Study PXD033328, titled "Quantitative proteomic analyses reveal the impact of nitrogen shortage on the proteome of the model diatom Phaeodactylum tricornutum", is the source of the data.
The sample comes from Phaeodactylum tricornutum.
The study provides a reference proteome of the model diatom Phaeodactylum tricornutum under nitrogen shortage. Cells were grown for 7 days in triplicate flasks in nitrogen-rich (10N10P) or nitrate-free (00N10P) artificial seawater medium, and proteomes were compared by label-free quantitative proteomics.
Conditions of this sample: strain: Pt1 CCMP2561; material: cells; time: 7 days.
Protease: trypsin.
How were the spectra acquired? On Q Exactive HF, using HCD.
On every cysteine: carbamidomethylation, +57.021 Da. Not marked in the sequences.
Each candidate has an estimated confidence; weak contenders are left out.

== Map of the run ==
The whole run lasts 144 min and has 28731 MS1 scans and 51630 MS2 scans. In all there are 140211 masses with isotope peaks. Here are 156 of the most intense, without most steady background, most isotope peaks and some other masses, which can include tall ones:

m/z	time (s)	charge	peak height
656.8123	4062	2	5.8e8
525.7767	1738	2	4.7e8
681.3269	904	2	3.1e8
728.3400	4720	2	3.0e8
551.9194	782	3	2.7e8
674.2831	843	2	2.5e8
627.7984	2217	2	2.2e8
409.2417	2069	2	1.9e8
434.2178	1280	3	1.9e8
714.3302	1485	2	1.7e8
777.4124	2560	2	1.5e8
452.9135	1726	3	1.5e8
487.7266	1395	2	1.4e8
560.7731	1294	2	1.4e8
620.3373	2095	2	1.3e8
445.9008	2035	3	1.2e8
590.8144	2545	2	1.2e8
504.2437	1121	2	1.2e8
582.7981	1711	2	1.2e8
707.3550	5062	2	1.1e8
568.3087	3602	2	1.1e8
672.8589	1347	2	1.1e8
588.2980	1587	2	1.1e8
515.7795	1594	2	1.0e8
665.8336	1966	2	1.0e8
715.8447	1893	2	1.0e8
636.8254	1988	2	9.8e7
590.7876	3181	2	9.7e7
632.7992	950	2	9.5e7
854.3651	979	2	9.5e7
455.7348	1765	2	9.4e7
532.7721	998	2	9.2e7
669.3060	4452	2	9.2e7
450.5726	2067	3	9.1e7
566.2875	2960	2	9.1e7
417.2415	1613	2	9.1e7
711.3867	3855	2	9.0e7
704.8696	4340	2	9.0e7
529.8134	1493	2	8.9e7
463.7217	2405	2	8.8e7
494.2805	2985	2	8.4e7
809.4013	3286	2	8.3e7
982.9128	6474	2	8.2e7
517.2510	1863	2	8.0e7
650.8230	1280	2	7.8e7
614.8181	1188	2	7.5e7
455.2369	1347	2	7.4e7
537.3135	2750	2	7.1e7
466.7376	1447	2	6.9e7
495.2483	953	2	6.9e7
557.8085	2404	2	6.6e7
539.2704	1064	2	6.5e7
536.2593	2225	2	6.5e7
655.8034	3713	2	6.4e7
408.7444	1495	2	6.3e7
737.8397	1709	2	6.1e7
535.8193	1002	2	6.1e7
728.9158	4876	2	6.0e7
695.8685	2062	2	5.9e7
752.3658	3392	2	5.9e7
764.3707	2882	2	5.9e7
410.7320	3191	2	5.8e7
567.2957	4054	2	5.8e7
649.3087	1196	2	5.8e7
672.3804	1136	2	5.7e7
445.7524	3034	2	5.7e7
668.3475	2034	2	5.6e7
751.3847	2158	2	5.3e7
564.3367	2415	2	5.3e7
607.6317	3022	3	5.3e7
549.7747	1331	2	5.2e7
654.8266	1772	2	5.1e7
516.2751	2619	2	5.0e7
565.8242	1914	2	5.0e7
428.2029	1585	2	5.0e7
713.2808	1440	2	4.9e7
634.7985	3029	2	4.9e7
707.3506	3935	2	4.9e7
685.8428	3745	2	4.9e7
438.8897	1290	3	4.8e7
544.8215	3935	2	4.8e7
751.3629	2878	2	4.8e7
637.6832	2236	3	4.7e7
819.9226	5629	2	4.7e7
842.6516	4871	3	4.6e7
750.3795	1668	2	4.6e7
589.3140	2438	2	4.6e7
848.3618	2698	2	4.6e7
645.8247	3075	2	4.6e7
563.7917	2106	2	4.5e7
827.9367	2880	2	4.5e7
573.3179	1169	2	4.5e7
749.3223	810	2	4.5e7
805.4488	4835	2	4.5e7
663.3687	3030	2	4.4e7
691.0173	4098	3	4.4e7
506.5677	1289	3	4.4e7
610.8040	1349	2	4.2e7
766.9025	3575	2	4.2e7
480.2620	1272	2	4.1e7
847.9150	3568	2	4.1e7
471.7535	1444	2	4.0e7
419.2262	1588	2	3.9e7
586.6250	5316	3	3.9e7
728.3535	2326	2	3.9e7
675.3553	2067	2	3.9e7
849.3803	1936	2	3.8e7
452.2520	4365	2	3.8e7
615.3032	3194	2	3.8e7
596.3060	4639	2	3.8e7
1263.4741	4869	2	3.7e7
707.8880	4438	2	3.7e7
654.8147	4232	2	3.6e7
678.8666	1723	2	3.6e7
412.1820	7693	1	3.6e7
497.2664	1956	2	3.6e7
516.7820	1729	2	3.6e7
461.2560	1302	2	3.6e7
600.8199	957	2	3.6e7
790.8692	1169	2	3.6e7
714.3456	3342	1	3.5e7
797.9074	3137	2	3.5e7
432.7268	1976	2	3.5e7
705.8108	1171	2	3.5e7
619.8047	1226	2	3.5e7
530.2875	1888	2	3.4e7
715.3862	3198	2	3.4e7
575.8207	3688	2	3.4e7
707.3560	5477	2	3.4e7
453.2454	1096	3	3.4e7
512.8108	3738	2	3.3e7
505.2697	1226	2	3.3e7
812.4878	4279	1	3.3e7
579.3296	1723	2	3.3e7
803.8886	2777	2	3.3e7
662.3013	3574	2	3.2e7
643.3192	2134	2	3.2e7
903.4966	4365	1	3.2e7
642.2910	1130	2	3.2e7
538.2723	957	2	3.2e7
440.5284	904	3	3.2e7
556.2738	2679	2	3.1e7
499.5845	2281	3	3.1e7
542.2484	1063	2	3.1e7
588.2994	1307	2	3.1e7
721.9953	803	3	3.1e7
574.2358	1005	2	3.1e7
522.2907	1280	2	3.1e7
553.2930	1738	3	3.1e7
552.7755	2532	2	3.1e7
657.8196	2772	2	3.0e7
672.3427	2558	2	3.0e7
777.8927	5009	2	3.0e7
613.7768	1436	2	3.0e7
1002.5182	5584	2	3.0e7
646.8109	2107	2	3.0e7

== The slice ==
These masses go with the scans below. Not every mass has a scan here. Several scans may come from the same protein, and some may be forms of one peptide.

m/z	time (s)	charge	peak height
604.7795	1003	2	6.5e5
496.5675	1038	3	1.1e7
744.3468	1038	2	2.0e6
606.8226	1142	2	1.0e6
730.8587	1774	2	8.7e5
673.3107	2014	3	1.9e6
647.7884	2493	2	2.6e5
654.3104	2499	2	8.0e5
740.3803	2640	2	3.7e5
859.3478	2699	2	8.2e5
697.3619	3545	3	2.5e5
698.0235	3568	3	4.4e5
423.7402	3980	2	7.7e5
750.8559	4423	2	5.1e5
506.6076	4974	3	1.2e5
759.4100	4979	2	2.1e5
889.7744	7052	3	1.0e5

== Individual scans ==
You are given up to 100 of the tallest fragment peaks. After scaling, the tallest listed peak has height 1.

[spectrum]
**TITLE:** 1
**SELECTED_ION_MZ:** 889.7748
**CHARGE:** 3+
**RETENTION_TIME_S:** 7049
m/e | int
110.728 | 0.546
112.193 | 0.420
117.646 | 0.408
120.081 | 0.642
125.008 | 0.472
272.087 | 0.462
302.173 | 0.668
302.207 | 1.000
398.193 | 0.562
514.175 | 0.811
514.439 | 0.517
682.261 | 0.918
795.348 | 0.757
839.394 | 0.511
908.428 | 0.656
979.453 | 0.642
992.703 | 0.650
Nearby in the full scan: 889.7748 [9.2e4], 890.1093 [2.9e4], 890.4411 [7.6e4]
Ion assignments: 514.175 is b4; 682.261 is b6; 795.348 is b7; 908.428 is b8; 979.453 is b9
Proposed peptide: (+42.01)-SHSCPALIAPSLLSCDLANIATDAK [uncertain]
From: Ribulose-phosphate 3-epimerase (PTTT1_LOCUS38220, A0A8J9SEI9), if the peptide is right

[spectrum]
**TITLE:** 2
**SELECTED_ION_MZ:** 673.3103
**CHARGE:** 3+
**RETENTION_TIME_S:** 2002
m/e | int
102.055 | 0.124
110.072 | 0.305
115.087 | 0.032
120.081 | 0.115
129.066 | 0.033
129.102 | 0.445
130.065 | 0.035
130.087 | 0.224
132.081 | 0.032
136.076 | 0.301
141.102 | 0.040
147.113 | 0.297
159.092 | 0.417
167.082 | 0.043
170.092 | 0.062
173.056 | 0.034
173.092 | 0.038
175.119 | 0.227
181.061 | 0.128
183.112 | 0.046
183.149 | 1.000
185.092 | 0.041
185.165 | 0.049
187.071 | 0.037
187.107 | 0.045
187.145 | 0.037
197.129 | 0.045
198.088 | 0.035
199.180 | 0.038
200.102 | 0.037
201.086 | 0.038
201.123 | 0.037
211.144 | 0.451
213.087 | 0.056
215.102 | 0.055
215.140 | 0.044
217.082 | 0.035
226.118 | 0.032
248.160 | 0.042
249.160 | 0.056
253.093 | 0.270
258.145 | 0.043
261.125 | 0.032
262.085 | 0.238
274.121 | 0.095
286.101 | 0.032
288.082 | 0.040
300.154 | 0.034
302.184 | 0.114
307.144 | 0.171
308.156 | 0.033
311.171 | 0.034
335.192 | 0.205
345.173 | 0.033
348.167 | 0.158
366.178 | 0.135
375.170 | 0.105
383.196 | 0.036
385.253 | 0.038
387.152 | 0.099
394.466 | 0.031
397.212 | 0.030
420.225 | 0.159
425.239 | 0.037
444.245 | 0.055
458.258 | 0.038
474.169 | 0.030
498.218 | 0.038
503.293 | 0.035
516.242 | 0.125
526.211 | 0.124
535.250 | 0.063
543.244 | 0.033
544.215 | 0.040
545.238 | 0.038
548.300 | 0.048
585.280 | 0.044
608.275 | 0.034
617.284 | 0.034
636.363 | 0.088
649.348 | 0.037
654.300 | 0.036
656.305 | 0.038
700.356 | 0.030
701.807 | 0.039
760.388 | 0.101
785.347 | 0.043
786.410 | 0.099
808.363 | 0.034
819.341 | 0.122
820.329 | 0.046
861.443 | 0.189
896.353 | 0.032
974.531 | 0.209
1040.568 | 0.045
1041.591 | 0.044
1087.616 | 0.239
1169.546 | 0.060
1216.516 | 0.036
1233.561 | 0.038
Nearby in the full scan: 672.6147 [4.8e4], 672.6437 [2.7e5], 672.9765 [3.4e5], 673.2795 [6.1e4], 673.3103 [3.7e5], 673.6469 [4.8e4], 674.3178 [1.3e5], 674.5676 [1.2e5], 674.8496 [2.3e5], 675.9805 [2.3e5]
Ion assignments: no assignments
Proposed peptide: unidentified

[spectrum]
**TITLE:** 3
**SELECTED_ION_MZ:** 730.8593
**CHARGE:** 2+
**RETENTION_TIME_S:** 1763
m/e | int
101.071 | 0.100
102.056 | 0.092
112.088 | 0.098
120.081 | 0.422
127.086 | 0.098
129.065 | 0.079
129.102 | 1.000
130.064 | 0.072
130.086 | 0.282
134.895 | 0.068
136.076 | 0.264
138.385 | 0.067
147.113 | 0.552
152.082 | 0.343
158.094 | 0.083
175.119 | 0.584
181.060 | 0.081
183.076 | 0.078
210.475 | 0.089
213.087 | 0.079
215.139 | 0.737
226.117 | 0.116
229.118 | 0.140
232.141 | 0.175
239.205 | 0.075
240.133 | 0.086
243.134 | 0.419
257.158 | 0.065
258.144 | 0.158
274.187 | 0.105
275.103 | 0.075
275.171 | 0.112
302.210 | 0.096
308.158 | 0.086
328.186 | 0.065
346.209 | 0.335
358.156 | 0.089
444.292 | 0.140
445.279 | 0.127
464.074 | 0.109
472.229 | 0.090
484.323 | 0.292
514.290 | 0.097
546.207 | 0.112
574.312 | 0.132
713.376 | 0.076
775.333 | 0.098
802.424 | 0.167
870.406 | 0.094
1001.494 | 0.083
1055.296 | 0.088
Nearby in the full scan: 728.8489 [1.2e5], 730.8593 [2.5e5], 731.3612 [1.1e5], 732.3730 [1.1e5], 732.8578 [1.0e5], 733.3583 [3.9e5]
Ion assignments: 147.113 is y1; 275.171 is y2; 346.209 is y3; 445.279 is y4; 574.312 is y5; 802.424 is y7; 243.134 is b2; 358.156 is b3; 129.102 is y1-H2O; 130.086 is y1-NH3; 258.144 is y2-NH3; 215.139 is a2; 328.186 is int(VEV); 101.071 is imm(Q); 102.056 is imm(E)
Proposed peptide: IEDSDVEVEVAQK [secure]
From: Uncharacterized protein (PHATRDRAFT_42989, B7FQ91)

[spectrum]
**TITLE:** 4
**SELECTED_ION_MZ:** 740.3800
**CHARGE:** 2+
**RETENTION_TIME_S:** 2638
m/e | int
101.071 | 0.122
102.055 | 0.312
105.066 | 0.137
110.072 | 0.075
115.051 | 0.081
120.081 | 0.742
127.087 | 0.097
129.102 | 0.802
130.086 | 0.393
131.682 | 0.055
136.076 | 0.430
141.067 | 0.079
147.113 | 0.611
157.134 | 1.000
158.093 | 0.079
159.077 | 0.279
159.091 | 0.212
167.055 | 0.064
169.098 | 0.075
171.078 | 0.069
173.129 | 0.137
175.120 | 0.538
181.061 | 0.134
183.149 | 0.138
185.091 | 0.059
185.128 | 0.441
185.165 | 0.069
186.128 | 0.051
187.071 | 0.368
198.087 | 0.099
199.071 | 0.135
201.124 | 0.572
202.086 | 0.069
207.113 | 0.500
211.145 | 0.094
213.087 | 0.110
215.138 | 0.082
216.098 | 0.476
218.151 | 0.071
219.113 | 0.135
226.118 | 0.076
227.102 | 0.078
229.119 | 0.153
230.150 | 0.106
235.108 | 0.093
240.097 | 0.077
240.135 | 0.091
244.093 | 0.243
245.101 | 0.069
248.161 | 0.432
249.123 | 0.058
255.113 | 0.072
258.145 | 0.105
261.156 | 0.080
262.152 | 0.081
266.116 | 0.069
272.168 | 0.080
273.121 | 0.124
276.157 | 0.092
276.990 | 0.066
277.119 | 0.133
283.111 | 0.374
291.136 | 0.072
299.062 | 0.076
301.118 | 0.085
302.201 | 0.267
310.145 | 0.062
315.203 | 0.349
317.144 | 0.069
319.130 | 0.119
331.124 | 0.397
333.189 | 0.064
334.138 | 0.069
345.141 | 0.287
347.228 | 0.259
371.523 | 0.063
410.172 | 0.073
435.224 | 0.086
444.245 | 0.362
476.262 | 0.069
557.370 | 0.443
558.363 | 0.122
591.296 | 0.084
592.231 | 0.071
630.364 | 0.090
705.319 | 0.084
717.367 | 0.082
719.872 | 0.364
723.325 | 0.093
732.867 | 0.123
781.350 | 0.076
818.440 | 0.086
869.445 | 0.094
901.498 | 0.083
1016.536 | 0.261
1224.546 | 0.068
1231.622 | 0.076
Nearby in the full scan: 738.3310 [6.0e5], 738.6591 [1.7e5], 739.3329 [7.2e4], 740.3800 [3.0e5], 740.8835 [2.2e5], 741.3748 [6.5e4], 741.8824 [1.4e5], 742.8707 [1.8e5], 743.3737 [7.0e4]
Ion assignments: 147.113 is y1; 248.161 is y2; 347.228 is y3; 557.370 is y5; 818.440 is y7; 185.128 is b2; 129.102 is y1-H2O; 130.086 is y1-NH3; 230.150 is y2-H2O; 1016.536 is y9-CH4SO; 157.134 is a2; 331.124 is int(SQD); 101.071 is imm(Q); 120.081 is imm(F)
Proposed peptide: ALSQDFNM(+15.99)PIVTK [secure]
From: Uncharacterized protein (PHATRDRAFT_42989, B7FQ91)

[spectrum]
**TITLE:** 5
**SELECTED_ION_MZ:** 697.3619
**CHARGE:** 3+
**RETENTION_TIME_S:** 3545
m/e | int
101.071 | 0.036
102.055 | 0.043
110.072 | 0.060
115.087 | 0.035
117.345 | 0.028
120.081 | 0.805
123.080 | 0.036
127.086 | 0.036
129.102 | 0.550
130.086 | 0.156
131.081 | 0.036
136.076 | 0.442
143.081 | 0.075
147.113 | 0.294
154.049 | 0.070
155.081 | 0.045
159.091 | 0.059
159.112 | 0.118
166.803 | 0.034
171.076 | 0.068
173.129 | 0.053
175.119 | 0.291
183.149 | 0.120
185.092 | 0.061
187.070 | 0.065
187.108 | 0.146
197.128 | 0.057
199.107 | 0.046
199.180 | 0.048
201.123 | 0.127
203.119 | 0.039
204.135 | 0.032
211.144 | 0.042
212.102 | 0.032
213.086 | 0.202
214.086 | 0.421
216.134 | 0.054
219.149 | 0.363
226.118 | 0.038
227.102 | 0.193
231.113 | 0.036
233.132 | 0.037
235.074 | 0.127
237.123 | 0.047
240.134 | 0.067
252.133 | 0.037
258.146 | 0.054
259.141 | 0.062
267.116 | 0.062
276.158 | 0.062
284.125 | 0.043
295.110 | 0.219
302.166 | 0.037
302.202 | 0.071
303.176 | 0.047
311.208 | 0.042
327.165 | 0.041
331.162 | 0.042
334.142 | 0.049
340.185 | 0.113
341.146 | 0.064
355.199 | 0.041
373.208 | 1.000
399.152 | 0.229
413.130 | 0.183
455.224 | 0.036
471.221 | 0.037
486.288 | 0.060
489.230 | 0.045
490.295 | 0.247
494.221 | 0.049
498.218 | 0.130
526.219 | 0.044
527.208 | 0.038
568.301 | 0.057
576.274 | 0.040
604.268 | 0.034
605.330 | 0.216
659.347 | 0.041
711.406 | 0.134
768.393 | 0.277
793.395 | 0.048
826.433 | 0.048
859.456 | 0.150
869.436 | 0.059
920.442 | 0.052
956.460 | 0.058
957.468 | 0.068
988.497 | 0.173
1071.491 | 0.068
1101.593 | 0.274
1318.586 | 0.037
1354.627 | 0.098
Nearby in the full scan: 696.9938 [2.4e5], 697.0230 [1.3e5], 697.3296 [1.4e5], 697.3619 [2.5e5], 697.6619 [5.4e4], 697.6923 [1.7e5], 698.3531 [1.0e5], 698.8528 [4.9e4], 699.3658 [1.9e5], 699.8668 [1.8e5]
Ion assignments: 147.113 is y1; 276.158 is y2; 373.208 is y3; 486.288 is y4; 711.406 is y7; 826.433 is y8; 187.108 is b2; 334.142 is b3; 129.102 is y1-H2O; 130.086 is y1-NH3; 258.146 is y2-H2O; 355.199 is y3-H2O; 793.395 is b15-H2O++; 159.112 is a2; 226.118 is int(GPA); 331.162 is int(DSK); 340.185 is int(PLE); 341.146 is int(DGPA); 568.301 is int(PLEID); 102.055 is imm(E); 120.081 is imm(F)
Proposed peptide: VSM(+15.99)FDSKPLEIDGPAIPEK picked at isotope +1 [probable]
From: Uncharacterized protein (PHATRDRAFT_54686, B7G2A6)

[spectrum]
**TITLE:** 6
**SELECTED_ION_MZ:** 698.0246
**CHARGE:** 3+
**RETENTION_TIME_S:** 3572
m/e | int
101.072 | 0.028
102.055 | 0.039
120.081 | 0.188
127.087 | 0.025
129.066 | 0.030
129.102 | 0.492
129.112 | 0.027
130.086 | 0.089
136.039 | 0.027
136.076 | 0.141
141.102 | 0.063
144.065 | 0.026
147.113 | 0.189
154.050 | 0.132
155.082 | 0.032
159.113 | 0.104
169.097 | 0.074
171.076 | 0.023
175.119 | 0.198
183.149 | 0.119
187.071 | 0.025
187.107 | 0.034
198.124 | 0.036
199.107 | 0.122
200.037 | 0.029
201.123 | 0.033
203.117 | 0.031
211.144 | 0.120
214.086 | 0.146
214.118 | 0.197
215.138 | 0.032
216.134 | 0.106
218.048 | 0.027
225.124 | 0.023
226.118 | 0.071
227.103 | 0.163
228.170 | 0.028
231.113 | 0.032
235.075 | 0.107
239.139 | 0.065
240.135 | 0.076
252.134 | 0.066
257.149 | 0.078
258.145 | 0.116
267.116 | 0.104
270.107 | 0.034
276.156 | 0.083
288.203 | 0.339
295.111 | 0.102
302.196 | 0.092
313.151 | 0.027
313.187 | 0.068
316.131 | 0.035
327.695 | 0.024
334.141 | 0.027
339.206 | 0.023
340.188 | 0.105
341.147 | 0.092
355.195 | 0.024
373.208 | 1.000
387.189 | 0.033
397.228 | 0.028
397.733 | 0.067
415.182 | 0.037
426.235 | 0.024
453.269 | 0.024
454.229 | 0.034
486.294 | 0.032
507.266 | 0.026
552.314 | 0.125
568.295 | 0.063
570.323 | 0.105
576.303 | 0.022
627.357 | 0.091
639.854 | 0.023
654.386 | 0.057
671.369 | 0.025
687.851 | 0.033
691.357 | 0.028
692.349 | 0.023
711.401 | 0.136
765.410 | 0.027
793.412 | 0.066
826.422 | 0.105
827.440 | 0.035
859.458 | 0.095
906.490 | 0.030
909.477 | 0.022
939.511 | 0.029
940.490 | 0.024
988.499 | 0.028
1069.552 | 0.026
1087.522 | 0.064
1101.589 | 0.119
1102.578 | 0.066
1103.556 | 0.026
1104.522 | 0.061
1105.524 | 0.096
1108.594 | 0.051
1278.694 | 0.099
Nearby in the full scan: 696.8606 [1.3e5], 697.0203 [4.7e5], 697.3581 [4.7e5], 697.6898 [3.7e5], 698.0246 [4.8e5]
Ion assignments: 147.113 is y1; 276.156 is y2; 373.208 is y3; 486.294 is y4; 654.386 is y6; 327.695 is y6++; 711.401 is y7; 826.422 is y8; 939.511 is y9; 1278.694 is y12; 639.854 is y12++; 187.107 is b2; 334.141 is b3; 129.102 is y1-H2O; 130.086 is y1-NH3; 258.145 is y2-H2O; 355.195 is y3-H2O; 169.097 is b2-H2O; 316.131 is b3-H2O; 159.113 is a2; 691.357 is precursor-NH3+++; 226.118 is int(GPA); 270.107 is int(DGP); 313.187 is int(SKP); 339.206 is int(GPAI); 340.188 is int(PLE); 341.147 is int(DGPA); 415.182 is int(EIDG); 453.269 is int(PLEI); 568.295 is int(PLEID); 102.055 is imm(E); 120.081 is imm(F)
Proposed peptide: VSM(+15.99)FDSKPLEIDGPAIPEK picked at isotope +3 [secure]
From: Uncharacterized protein (PHATRDRAFT_54686, B7G2A6)

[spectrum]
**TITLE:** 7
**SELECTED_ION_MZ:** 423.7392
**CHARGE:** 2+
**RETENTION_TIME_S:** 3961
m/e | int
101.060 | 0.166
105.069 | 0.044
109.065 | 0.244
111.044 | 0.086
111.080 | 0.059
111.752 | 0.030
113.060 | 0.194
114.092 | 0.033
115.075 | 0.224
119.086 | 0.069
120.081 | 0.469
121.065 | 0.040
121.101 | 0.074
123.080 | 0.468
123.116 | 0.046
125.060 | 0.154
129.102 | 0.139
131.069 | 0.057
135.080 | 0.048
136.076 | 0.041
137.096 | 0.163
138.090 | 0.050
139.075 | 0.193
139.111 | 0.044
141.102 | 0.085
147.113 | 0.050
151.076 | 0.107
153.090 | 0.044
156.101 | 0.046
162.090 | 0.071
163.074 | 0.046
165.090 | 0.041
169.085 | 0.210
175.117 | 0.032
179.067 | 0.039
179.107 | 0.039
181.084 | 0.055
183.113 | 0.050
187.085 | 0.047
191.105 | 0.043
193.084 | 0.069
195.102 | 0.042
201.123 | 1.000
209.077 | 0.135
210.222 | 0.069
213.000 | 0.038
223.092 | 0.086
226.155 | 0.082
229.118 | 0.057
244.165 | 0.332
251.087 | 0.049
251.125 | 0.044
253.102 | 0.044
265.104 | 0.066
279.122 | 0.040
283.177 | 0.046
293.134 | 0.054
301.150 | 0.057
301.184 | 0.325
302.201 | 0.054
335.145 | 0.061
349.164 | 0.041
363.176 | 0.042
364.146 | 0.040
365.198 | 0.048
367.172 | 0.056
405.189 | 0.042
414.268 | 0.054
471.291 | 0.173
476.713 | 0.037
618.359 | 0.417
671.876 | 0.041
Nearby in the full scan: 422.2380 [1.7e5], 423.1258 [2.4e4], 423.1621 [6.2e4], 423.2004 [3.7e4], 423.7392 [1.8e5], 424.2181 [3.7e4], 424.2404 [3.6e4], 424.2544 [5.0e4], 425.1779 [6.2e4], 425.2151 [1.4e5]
Ion assignments: 147.113 is y1; 244.165 is y2; 301.184 is y3; 414.268 is y4; 471.291 is y5; 618.359 is y6; 229.118 is b2; 129.102 is y1-H2O; 226.155 is y2-H2O; 283.177 is y3-H2O; 201.123 is a2; 120.081 is imm(F)
Proposed peptide: DLFGIGPK [secure]
From: Uncharacterized protein (PHATRDRAFT_54686, B7G2A6)

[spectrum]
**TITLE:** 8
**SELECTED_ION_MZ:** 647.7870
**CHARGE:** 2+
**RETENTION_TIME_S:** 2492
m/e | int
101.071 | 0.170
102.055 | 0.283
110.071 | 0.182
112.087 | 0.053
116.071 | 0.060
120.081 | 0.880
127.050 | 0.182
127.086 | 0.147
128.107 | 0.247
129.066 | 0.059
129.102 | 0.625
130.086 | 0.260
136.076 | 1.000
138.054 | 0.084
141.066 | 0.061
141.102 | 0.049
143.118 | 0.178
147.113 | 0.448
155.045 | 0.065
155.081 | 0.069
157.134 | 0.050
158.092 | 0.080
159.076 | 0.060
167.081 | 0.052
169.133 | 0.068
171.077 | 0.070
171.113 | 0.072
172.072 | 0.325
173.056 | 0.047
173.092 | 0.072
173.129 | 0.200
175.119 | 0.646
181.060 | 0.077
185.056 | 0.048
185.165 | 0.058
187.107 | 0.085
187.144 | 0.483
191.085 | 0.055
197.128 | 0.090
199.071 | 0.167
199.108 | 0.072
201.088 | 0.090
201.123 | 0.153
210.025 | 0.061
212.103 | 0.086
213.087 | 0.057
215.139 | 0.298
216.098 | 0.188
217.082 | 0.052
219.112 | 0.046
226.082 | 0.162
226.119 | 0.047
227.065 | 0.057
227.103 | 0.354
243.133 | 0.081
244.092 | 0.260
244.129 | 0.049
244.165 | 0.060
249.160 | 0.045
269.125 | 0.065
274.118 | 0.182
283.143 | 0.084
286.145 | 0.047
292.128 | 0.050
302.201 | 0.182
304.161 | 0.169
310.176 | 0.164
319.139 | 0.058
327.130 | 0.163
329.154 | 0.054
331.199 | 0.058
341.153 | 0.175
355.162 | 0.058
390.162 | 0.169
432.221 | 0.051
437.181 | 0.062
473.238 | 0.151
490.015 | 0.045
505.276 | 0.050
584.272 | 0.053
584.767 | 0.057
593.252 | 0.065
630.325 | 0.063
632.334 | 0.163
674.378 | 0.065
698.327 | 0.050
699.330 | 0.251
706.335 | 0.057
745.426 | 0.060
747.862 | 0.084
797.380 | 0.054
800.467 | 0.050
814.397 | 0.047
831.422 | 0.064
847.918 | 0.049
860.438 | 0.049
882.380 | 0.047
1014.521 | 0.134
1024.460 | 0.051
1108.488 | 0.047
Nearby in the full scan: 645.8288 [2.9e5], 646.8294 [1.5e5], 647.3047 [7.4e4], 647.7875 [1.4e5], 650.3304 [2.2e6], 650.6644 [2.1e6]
Ion assignments: 147.113 is y1; 310.176 is y2; 473.238 is y3; 699.330 is y5; 172.072 is b2; 319.139 is b3; 129.102 is y1-H2O; 130.086 is y1-NH3; 584.272 is y4-H2O; 155.045 is b2-NH3; 390.162 is int(PEY); 102.055 is imm(E); 120.081 is imm(F); 136.076 is imm(Y)
Proposed peptide: GNFYNPEYYK [favoured]
From: Uncharacterized protein (PHATRDRAFT_33060, B7FTE5), if the peptide is right

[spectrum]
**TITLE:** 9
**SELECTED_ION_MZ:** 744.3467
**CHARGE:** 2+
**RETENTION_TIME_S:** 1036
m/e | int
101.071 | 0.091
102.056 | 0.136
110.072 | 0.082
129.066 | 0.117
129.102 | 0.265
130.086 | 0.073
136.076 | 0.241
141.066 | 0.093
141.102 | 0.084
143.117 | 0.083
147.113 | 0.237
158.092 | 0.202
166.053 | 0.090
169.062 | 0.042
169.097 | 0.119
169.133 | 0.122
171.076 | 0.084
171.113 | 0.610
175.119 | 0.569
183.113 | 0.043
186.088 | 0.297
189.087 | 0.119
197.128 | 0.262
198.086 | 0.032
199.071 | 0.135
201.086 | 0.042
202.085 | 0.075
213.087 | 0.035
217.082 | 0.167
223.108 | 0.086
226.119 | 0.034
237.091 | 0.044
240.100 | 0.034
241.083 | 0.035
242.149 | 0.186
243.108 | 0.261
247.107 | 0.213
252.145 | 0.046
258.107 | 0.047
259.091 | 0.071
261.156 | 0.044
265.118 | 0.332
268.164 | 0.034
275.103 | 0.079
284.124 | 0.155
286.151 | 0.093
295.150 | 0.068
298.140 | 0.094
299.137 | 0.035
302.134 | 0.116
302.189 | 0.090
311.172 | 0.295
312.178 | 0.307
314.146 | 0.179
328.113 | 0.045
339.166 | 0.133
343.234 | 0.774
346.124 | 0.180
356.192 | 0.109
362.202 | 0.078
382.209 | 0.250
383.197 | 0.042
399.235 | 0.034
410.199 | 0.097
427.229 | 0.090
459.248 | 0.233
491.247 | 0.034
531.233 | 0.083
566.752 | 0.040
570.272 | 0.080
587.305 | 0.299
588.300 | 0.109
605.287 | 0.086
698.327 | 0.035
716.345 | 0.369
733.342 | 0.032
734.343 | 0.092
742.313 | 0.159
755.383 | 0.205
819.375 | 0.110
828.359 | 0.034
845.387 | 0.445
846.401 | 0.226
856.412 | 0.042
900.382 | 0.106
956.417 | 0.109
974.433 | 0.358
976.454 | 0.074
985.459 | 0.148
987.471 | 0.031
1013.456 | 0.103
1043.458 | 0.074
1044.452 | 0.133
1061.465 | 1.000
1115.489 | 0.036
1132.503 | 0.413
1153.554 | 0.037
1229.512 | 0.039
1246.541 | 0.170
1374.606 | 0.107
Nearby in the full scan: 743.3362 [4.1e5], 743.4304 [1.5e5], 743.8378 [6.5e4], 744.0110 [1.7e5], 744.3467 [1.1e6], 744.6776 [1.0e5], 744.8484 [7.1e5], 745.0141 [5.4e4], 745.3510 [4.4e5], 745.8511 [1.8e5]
Ion assignments: 175.119 is y1; 312.178 is y2; 459.248 is y3; 587.305 is y4; 716.345 is y5; 845.387 is y6; 974.433 is y7; 1061.465 is y8; 531.233 is y8++; 1132.503 is y9; 566.752 is y9++; 1246.541 is y10; 1374.606 is y12; 171.113 is b2; 242.149 is b3; 356.192 is b4; 427.229 is b5; 158.092 is y1-NH3; 295.150 is y2-NH3; 570.272 is y4-NH3; 698.327 is y5-H2O; 828.359 is y6-NH3; 956.417 is y7-H2O; 1043.458 is y8-H2O; 1115.489 is y9-NH3; 1229.512 is y10-NH3; 339.166 is b4-NH3; 410.199 is b5-NH3; 143.117 is a2; 399.235 is a5; 129.066 is int(GA); 186.088 is int(AN); 189.087 is int(SE-CO); 199.071 is int(SE-H2O); 217.082 is int(SE); 240.100 is int(EQ-H2O); 241.083 is int(EE-H2O); 243.108 is int(GAN); 258.107 is int(EQ); 259.091 is int(EE); 314.146 is int(GANA); 328.113 is int(SEE-H2O); 346.124 is int(SEE); 101.071 is imm(Q); 102.056 is imm(E); 110.072 is imm(H)
Proposed peptide: LGANASEEEQFHR [secure]
From: Complex 1 LYR protein domain-containing protein (PHATRDRAFT_bd1704, B7S480)

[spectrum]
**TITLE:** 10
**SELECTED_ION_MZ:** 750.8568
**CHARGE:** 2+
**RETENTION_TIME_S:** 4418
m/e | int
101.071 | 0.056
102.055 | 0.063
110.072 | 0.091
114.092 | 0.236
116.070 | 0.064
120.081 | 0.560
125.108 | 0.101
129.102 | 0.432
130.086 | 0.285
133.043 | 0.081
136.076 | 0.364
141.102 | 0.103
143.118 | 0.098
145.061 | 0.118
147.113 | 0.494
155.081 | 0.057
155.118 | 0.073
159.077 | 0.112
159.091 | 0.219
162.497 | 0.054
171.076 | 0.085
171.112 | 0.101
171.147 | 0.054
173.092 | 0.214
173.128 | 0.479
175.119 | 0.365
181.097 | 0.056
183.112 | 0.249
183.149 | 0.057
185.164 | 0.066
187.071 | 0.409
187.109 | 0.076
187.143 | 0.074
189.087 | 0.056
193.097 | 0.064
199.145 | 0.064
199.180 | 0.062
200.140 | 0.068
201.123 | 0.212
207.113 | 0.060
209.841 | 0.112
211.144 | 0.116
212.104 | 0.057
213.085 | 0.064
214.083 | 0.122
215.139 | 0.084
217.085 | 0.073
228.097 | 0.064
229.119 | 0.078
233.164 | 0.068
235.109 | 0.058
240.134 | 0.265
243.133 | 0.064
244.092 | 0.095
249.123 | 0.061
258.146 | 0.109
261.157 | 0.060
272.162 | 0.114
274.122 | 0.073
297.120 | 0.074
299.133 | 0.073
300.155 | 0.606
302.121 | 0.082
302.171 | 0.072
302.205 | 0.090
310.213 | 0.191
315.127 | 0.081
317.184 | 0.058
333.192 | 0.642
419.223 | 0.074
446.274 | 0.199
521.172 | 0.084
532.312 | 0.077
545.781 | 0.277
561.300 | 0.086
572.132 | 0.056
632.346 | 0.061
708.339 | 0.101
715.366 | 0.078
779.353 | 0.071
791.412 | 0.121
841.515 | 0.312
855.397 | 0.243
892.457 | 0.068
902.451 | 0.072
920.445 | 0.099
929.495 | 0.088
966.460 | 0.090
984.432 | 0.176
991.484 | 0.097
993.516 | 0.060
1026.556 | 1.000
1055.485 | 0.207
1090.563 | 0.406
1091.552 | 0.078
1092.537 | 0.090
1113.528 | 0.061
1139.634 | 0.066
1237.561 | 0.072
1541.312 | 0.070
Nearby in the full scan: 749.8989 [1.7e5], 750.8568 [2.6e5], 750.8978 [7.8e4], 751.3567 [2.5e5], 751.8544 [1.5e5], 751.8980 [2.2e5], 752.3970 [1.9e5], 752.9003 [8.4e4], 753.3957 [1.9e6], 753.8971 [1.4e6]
Ion assignments: 147.113 is y1; 333.192 is y2; 446.274 is y3; 561.300 is y4; 708.339 is y5; 855.397 is y6; 984.432 is y7; 1055.485 is y8; 201.123 is b2; 258.146 is b3; 129.102 is y1-H2O; 130.086 is y1-NH3; 791.412 is y6-CH4SO; 920.445 is y7-CH4SO; 991.484 is y8-CH4SO; 1092.537 is y9-CH4SO; 183.112 is b2-H2O; 240.134 is b3-H2O; 173.128 is a2; 102.055 is imm(E); 120.081 is imm(F); 159.091 is imm(W)
Proposed peptide: LSGSTAEFM(+15.99)DIWK [secure]
From: Uncharacterized protein (PHATRDRAFT_54686, B7G2A6)

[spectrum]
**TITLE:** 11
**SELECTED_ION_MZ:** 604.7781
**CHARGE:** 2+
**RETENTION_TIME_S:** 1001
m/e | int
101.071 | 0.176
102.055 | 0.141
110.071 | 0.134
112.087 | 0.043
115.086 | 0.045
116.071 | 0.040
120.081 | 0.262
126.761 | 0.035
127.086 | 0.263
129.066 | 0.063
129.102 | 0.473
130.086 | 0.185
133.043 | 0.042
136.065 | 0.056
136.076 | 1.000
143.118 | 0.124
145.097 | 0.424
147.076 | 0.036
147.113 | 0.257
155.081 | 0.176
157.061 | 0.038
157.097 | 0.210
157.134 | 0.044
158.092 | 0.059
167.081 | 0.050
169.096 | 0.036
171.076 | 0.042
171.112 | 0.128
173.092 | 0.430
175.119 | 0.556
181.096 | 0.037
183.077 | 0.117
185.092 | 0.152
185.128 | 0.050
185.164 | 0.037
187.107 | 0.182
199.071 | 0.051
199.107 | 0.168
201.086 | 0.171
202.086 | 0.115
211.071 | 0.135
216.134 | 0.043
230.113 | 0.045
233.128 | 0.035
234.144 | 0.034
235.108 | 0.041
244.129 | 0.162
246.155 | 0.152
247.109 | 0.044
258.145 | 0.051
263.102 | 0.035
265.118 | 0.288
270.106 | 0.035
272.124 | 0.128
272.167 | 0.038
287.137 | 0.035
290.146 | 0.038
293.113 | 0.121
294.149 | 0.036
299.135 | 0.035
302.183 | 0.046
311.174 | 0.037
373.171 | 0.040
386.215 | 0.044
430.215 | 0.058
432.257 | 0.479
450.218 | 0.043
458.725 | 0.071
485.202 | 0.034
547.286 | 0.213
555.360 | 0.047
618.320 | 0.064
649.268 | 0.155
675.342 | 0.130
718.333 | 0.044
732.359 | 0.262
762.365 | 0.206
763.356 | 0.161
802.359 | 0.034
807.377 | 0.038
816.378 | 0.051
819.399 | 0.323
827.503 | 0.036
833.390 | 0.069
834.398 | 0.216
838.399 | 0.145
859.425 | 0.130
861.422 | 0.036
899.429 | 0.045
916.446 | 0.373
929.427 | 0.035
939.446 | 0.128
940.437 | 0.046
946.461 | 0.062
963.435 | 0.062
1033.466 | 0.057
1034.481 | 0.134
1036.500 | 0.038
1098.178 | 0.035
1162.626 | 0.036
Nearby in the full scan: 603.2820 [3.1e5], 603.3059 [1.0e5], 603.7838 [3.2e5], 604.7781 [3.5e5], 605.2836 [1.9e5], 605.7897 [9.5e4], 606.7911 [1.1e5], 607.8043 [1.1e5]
Ion assignments: 175.119 is y1; 432.257 is y4; 547.286 is y5; 618.320 is y6; 732.359 is y7; 819.399 is y8; 916.446 is y9; 458.725 is y9++; 293.113 is b2; 158.092 is y1-NH3; 802.359 is y8-NH3; 899.429 is y9-NH3; 450.218 is y9-NH3++; 265.118 is a2; 258.145 is int(GLS); 299.135 is int(PSN); 485.202 is int(PSNAD); 102.055 is imm(E); 112.087 is imm(R-NH3); 136.076 is imm(Y)
Proposed peptide: YEPSNADGLSR [secure]
From: VOC domain-containing protein (PTTT1_LOCUS23439, A0A8J9TCZ5)
Further peaks fit a co-eluting peptide: TAAEAICNEAR (2+, m/z 603.28): 173.092 is b2; 244.129 is b3; 246.155 is y2; 373.171 is b4; 649.268 is y5; 833.390 is y7; 1033.466 is y9

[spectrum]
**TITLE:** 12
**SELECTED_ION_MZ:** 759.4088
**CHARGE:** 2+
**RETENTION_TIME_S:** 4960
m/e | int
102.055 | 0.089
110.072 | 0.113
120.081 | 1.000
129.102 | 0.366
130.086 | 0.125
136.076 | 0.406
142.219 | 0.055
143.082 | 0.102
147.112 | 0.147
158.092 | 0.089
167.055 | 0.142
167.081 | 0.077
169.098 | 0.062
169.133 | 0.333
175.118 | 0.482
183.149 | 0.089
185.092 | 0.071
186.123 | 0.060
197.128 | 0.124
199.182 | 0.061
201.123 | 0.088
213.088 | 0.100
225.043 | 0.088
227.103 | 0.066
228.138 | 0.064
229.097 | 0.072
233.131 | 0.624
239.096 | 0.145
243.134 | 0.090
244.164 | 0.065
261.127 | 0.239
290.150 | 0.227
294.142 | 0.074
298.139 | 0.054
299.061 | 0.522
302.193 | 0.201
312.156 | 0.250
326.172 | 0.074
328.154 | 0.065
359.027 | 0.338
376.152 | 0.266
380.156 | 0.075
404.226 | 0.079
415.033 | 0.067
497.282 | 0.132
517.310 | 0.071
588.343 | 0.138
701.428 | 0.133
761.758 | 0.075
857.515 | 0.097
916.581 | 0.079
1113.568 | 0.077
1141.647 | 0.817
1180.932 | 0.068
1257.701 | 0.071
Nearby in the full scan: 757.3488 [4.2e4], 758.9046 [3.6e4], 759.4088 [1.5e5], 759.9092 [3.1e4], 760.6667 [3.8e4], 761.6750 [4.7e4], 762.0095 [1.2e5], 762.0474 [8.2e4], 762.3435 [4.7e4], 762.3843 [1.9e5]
Ion assignments: 175.118 is y1; 404.226 is y3; 517.310 is y4; 588.343 is y5; 701.428 is y6; 1141.647 is y10; 261.127 is b2; 376.152 is b3; 1113.568 is b10; 158.092 is y1-NH3; 197.128 is b2-CH4SO; 312.156 is b3-CH4SO; 233.131 is a2; 326.172 is int(IDP); 102.055 is imm(E)
Proposed peptide: M(+15.99)IDPETLLAIQTR picked at isotope +1 [secure]
From: Uncharacterized protein (PHATRDRAFT_42989, B7FQ91)

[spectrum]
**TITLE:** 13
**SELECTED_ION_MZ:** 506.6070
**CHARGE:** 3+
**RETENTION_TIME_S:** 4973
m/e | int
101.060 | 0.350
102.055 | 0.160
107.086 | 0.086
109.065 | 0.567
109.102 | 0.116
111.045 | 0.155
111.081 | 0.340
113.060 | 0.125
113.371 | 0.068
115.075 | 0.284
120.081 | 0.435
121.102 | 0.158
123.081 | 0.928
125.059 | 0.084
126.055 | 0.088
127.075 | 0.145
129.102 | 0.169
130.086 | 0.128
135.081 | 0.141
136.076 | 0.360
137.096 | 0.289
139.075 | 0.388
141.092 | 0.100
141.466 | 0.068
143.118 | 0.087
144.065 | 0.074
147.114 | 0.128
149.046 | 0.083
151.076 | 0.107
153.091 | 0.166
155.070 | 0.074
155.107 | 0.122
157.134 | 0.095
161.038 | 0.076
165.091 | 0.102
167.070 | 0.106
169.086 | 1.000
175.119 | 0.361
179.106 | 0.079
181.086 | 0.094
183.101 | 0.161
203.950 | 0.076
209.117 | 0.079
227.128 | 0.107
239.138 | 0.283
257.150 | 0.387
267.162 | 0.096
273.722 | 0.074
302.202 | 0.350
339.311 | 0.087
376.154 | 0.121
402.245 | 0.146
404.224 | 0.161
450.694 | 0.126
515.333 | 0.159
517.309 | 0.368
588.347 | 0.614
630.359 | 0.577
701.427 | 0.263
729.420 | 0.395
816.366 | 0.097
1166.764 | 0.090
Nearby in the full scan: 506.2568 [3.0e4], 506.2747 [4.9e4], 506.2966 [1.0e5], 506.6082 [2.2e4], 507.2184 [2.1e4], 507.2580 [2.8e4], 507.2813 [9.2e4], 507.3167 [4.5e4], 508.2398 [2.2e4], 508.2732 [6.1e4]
Ion assignments: 175.119 is y1; 404.224 is y3; 517.309 is y4; 588.347 is y5; 701.427 is y6; 376.154 is b3; 816.366 is b7; 102.055 is imm(E)
Proposed peptide: M(+15.99)IDPETLLAIQTR picked at isotope +1 [probable]
From: Uncharacterized protein (PHATRDRAFT_42989, B7FQ91)

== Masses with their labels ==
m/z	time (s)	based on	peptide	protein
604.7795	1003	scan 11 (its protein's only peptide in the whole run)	YEPSNADGLSR	VOC domain-containing protein (A0A8J9TCZ5) (rests on one peptide)
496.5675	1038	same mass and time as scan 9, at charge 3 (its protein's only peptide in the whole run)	LGANASEEEQFHR	Complex 1 LYR protein domain-containing protein (B7S480) (rests on one peptide)
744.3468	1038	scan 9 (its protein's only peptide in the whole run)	LGANASEEEQFHR	Complex 1 LYR protein domain-containing protein (B7S480) (rests on one peptide)
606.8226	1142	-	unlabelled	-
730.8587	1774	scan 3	IEDSDVEVEVAQK	Uncharacterized protein (B7FQ91)
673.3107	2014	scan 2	unlabelled	-
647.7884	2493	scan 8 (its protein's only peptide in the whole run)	GNFYNPEYYK (uncertain)	Uncharacterized protein (B7FTE5), if the peptide is right (rests on one peptide)
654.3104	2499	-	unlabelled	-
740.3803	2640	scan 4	ALSQDFNM(+15.99)PIVTK	Uncharacterized protein (B7FQ91)
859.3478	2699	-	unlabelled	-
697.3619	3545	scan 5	VSM(+15.99)FDSKPLEIDGPAIPEK picked at isotope +1	Uncharacterized protein (B7G2A6)
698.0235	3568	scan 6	VSM(+15.99)FDSKPLEIDGPAIPEK picked at isotope +3	Uncharacterized protein (B7G2A6)
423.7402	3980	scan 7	DLFGIGPK	Uncharacterized protein (B7G2A6)
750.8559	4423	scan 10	LSGSTAEFM(+15.99)DIWK	Uncharacterized protein (B7G2A6)
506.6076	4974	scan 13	M(+15.99)IDPETLLAIQTR picked at isotope +1	Uncharacterized protein (B7FQ91)
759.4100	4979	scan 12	M(+15.99)IDPETLLAIQTR picked at isotope +1	Uncharacterized protein (B7FQ91)
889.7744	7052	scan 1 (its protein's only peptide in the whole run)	(+42.01)-SHSCPALIAPSLLSCDLANIATDAK (uncertain)	Ribulose-phosphate 3-epimerase (A0A8J9SEI9), if the peptide is right (rests on one peptide)

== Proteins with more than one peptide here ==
- Scans 3, 4, 12 and 13: 3 peptides of Uncharacterized protein (PHATRDRAFT_42989, B7FQ91). These scans cover residues 79-91, 183-195 and 199-211 of its 291 residues.
- Scans 5, 6, 7 and 10: 3 peptides of Uncharacterized protein (PHATRDRAFT_54686, B7G2A6). These scans cover residues 1099-1111, 1179-1186 and 1190-1208 of its 1226 residues.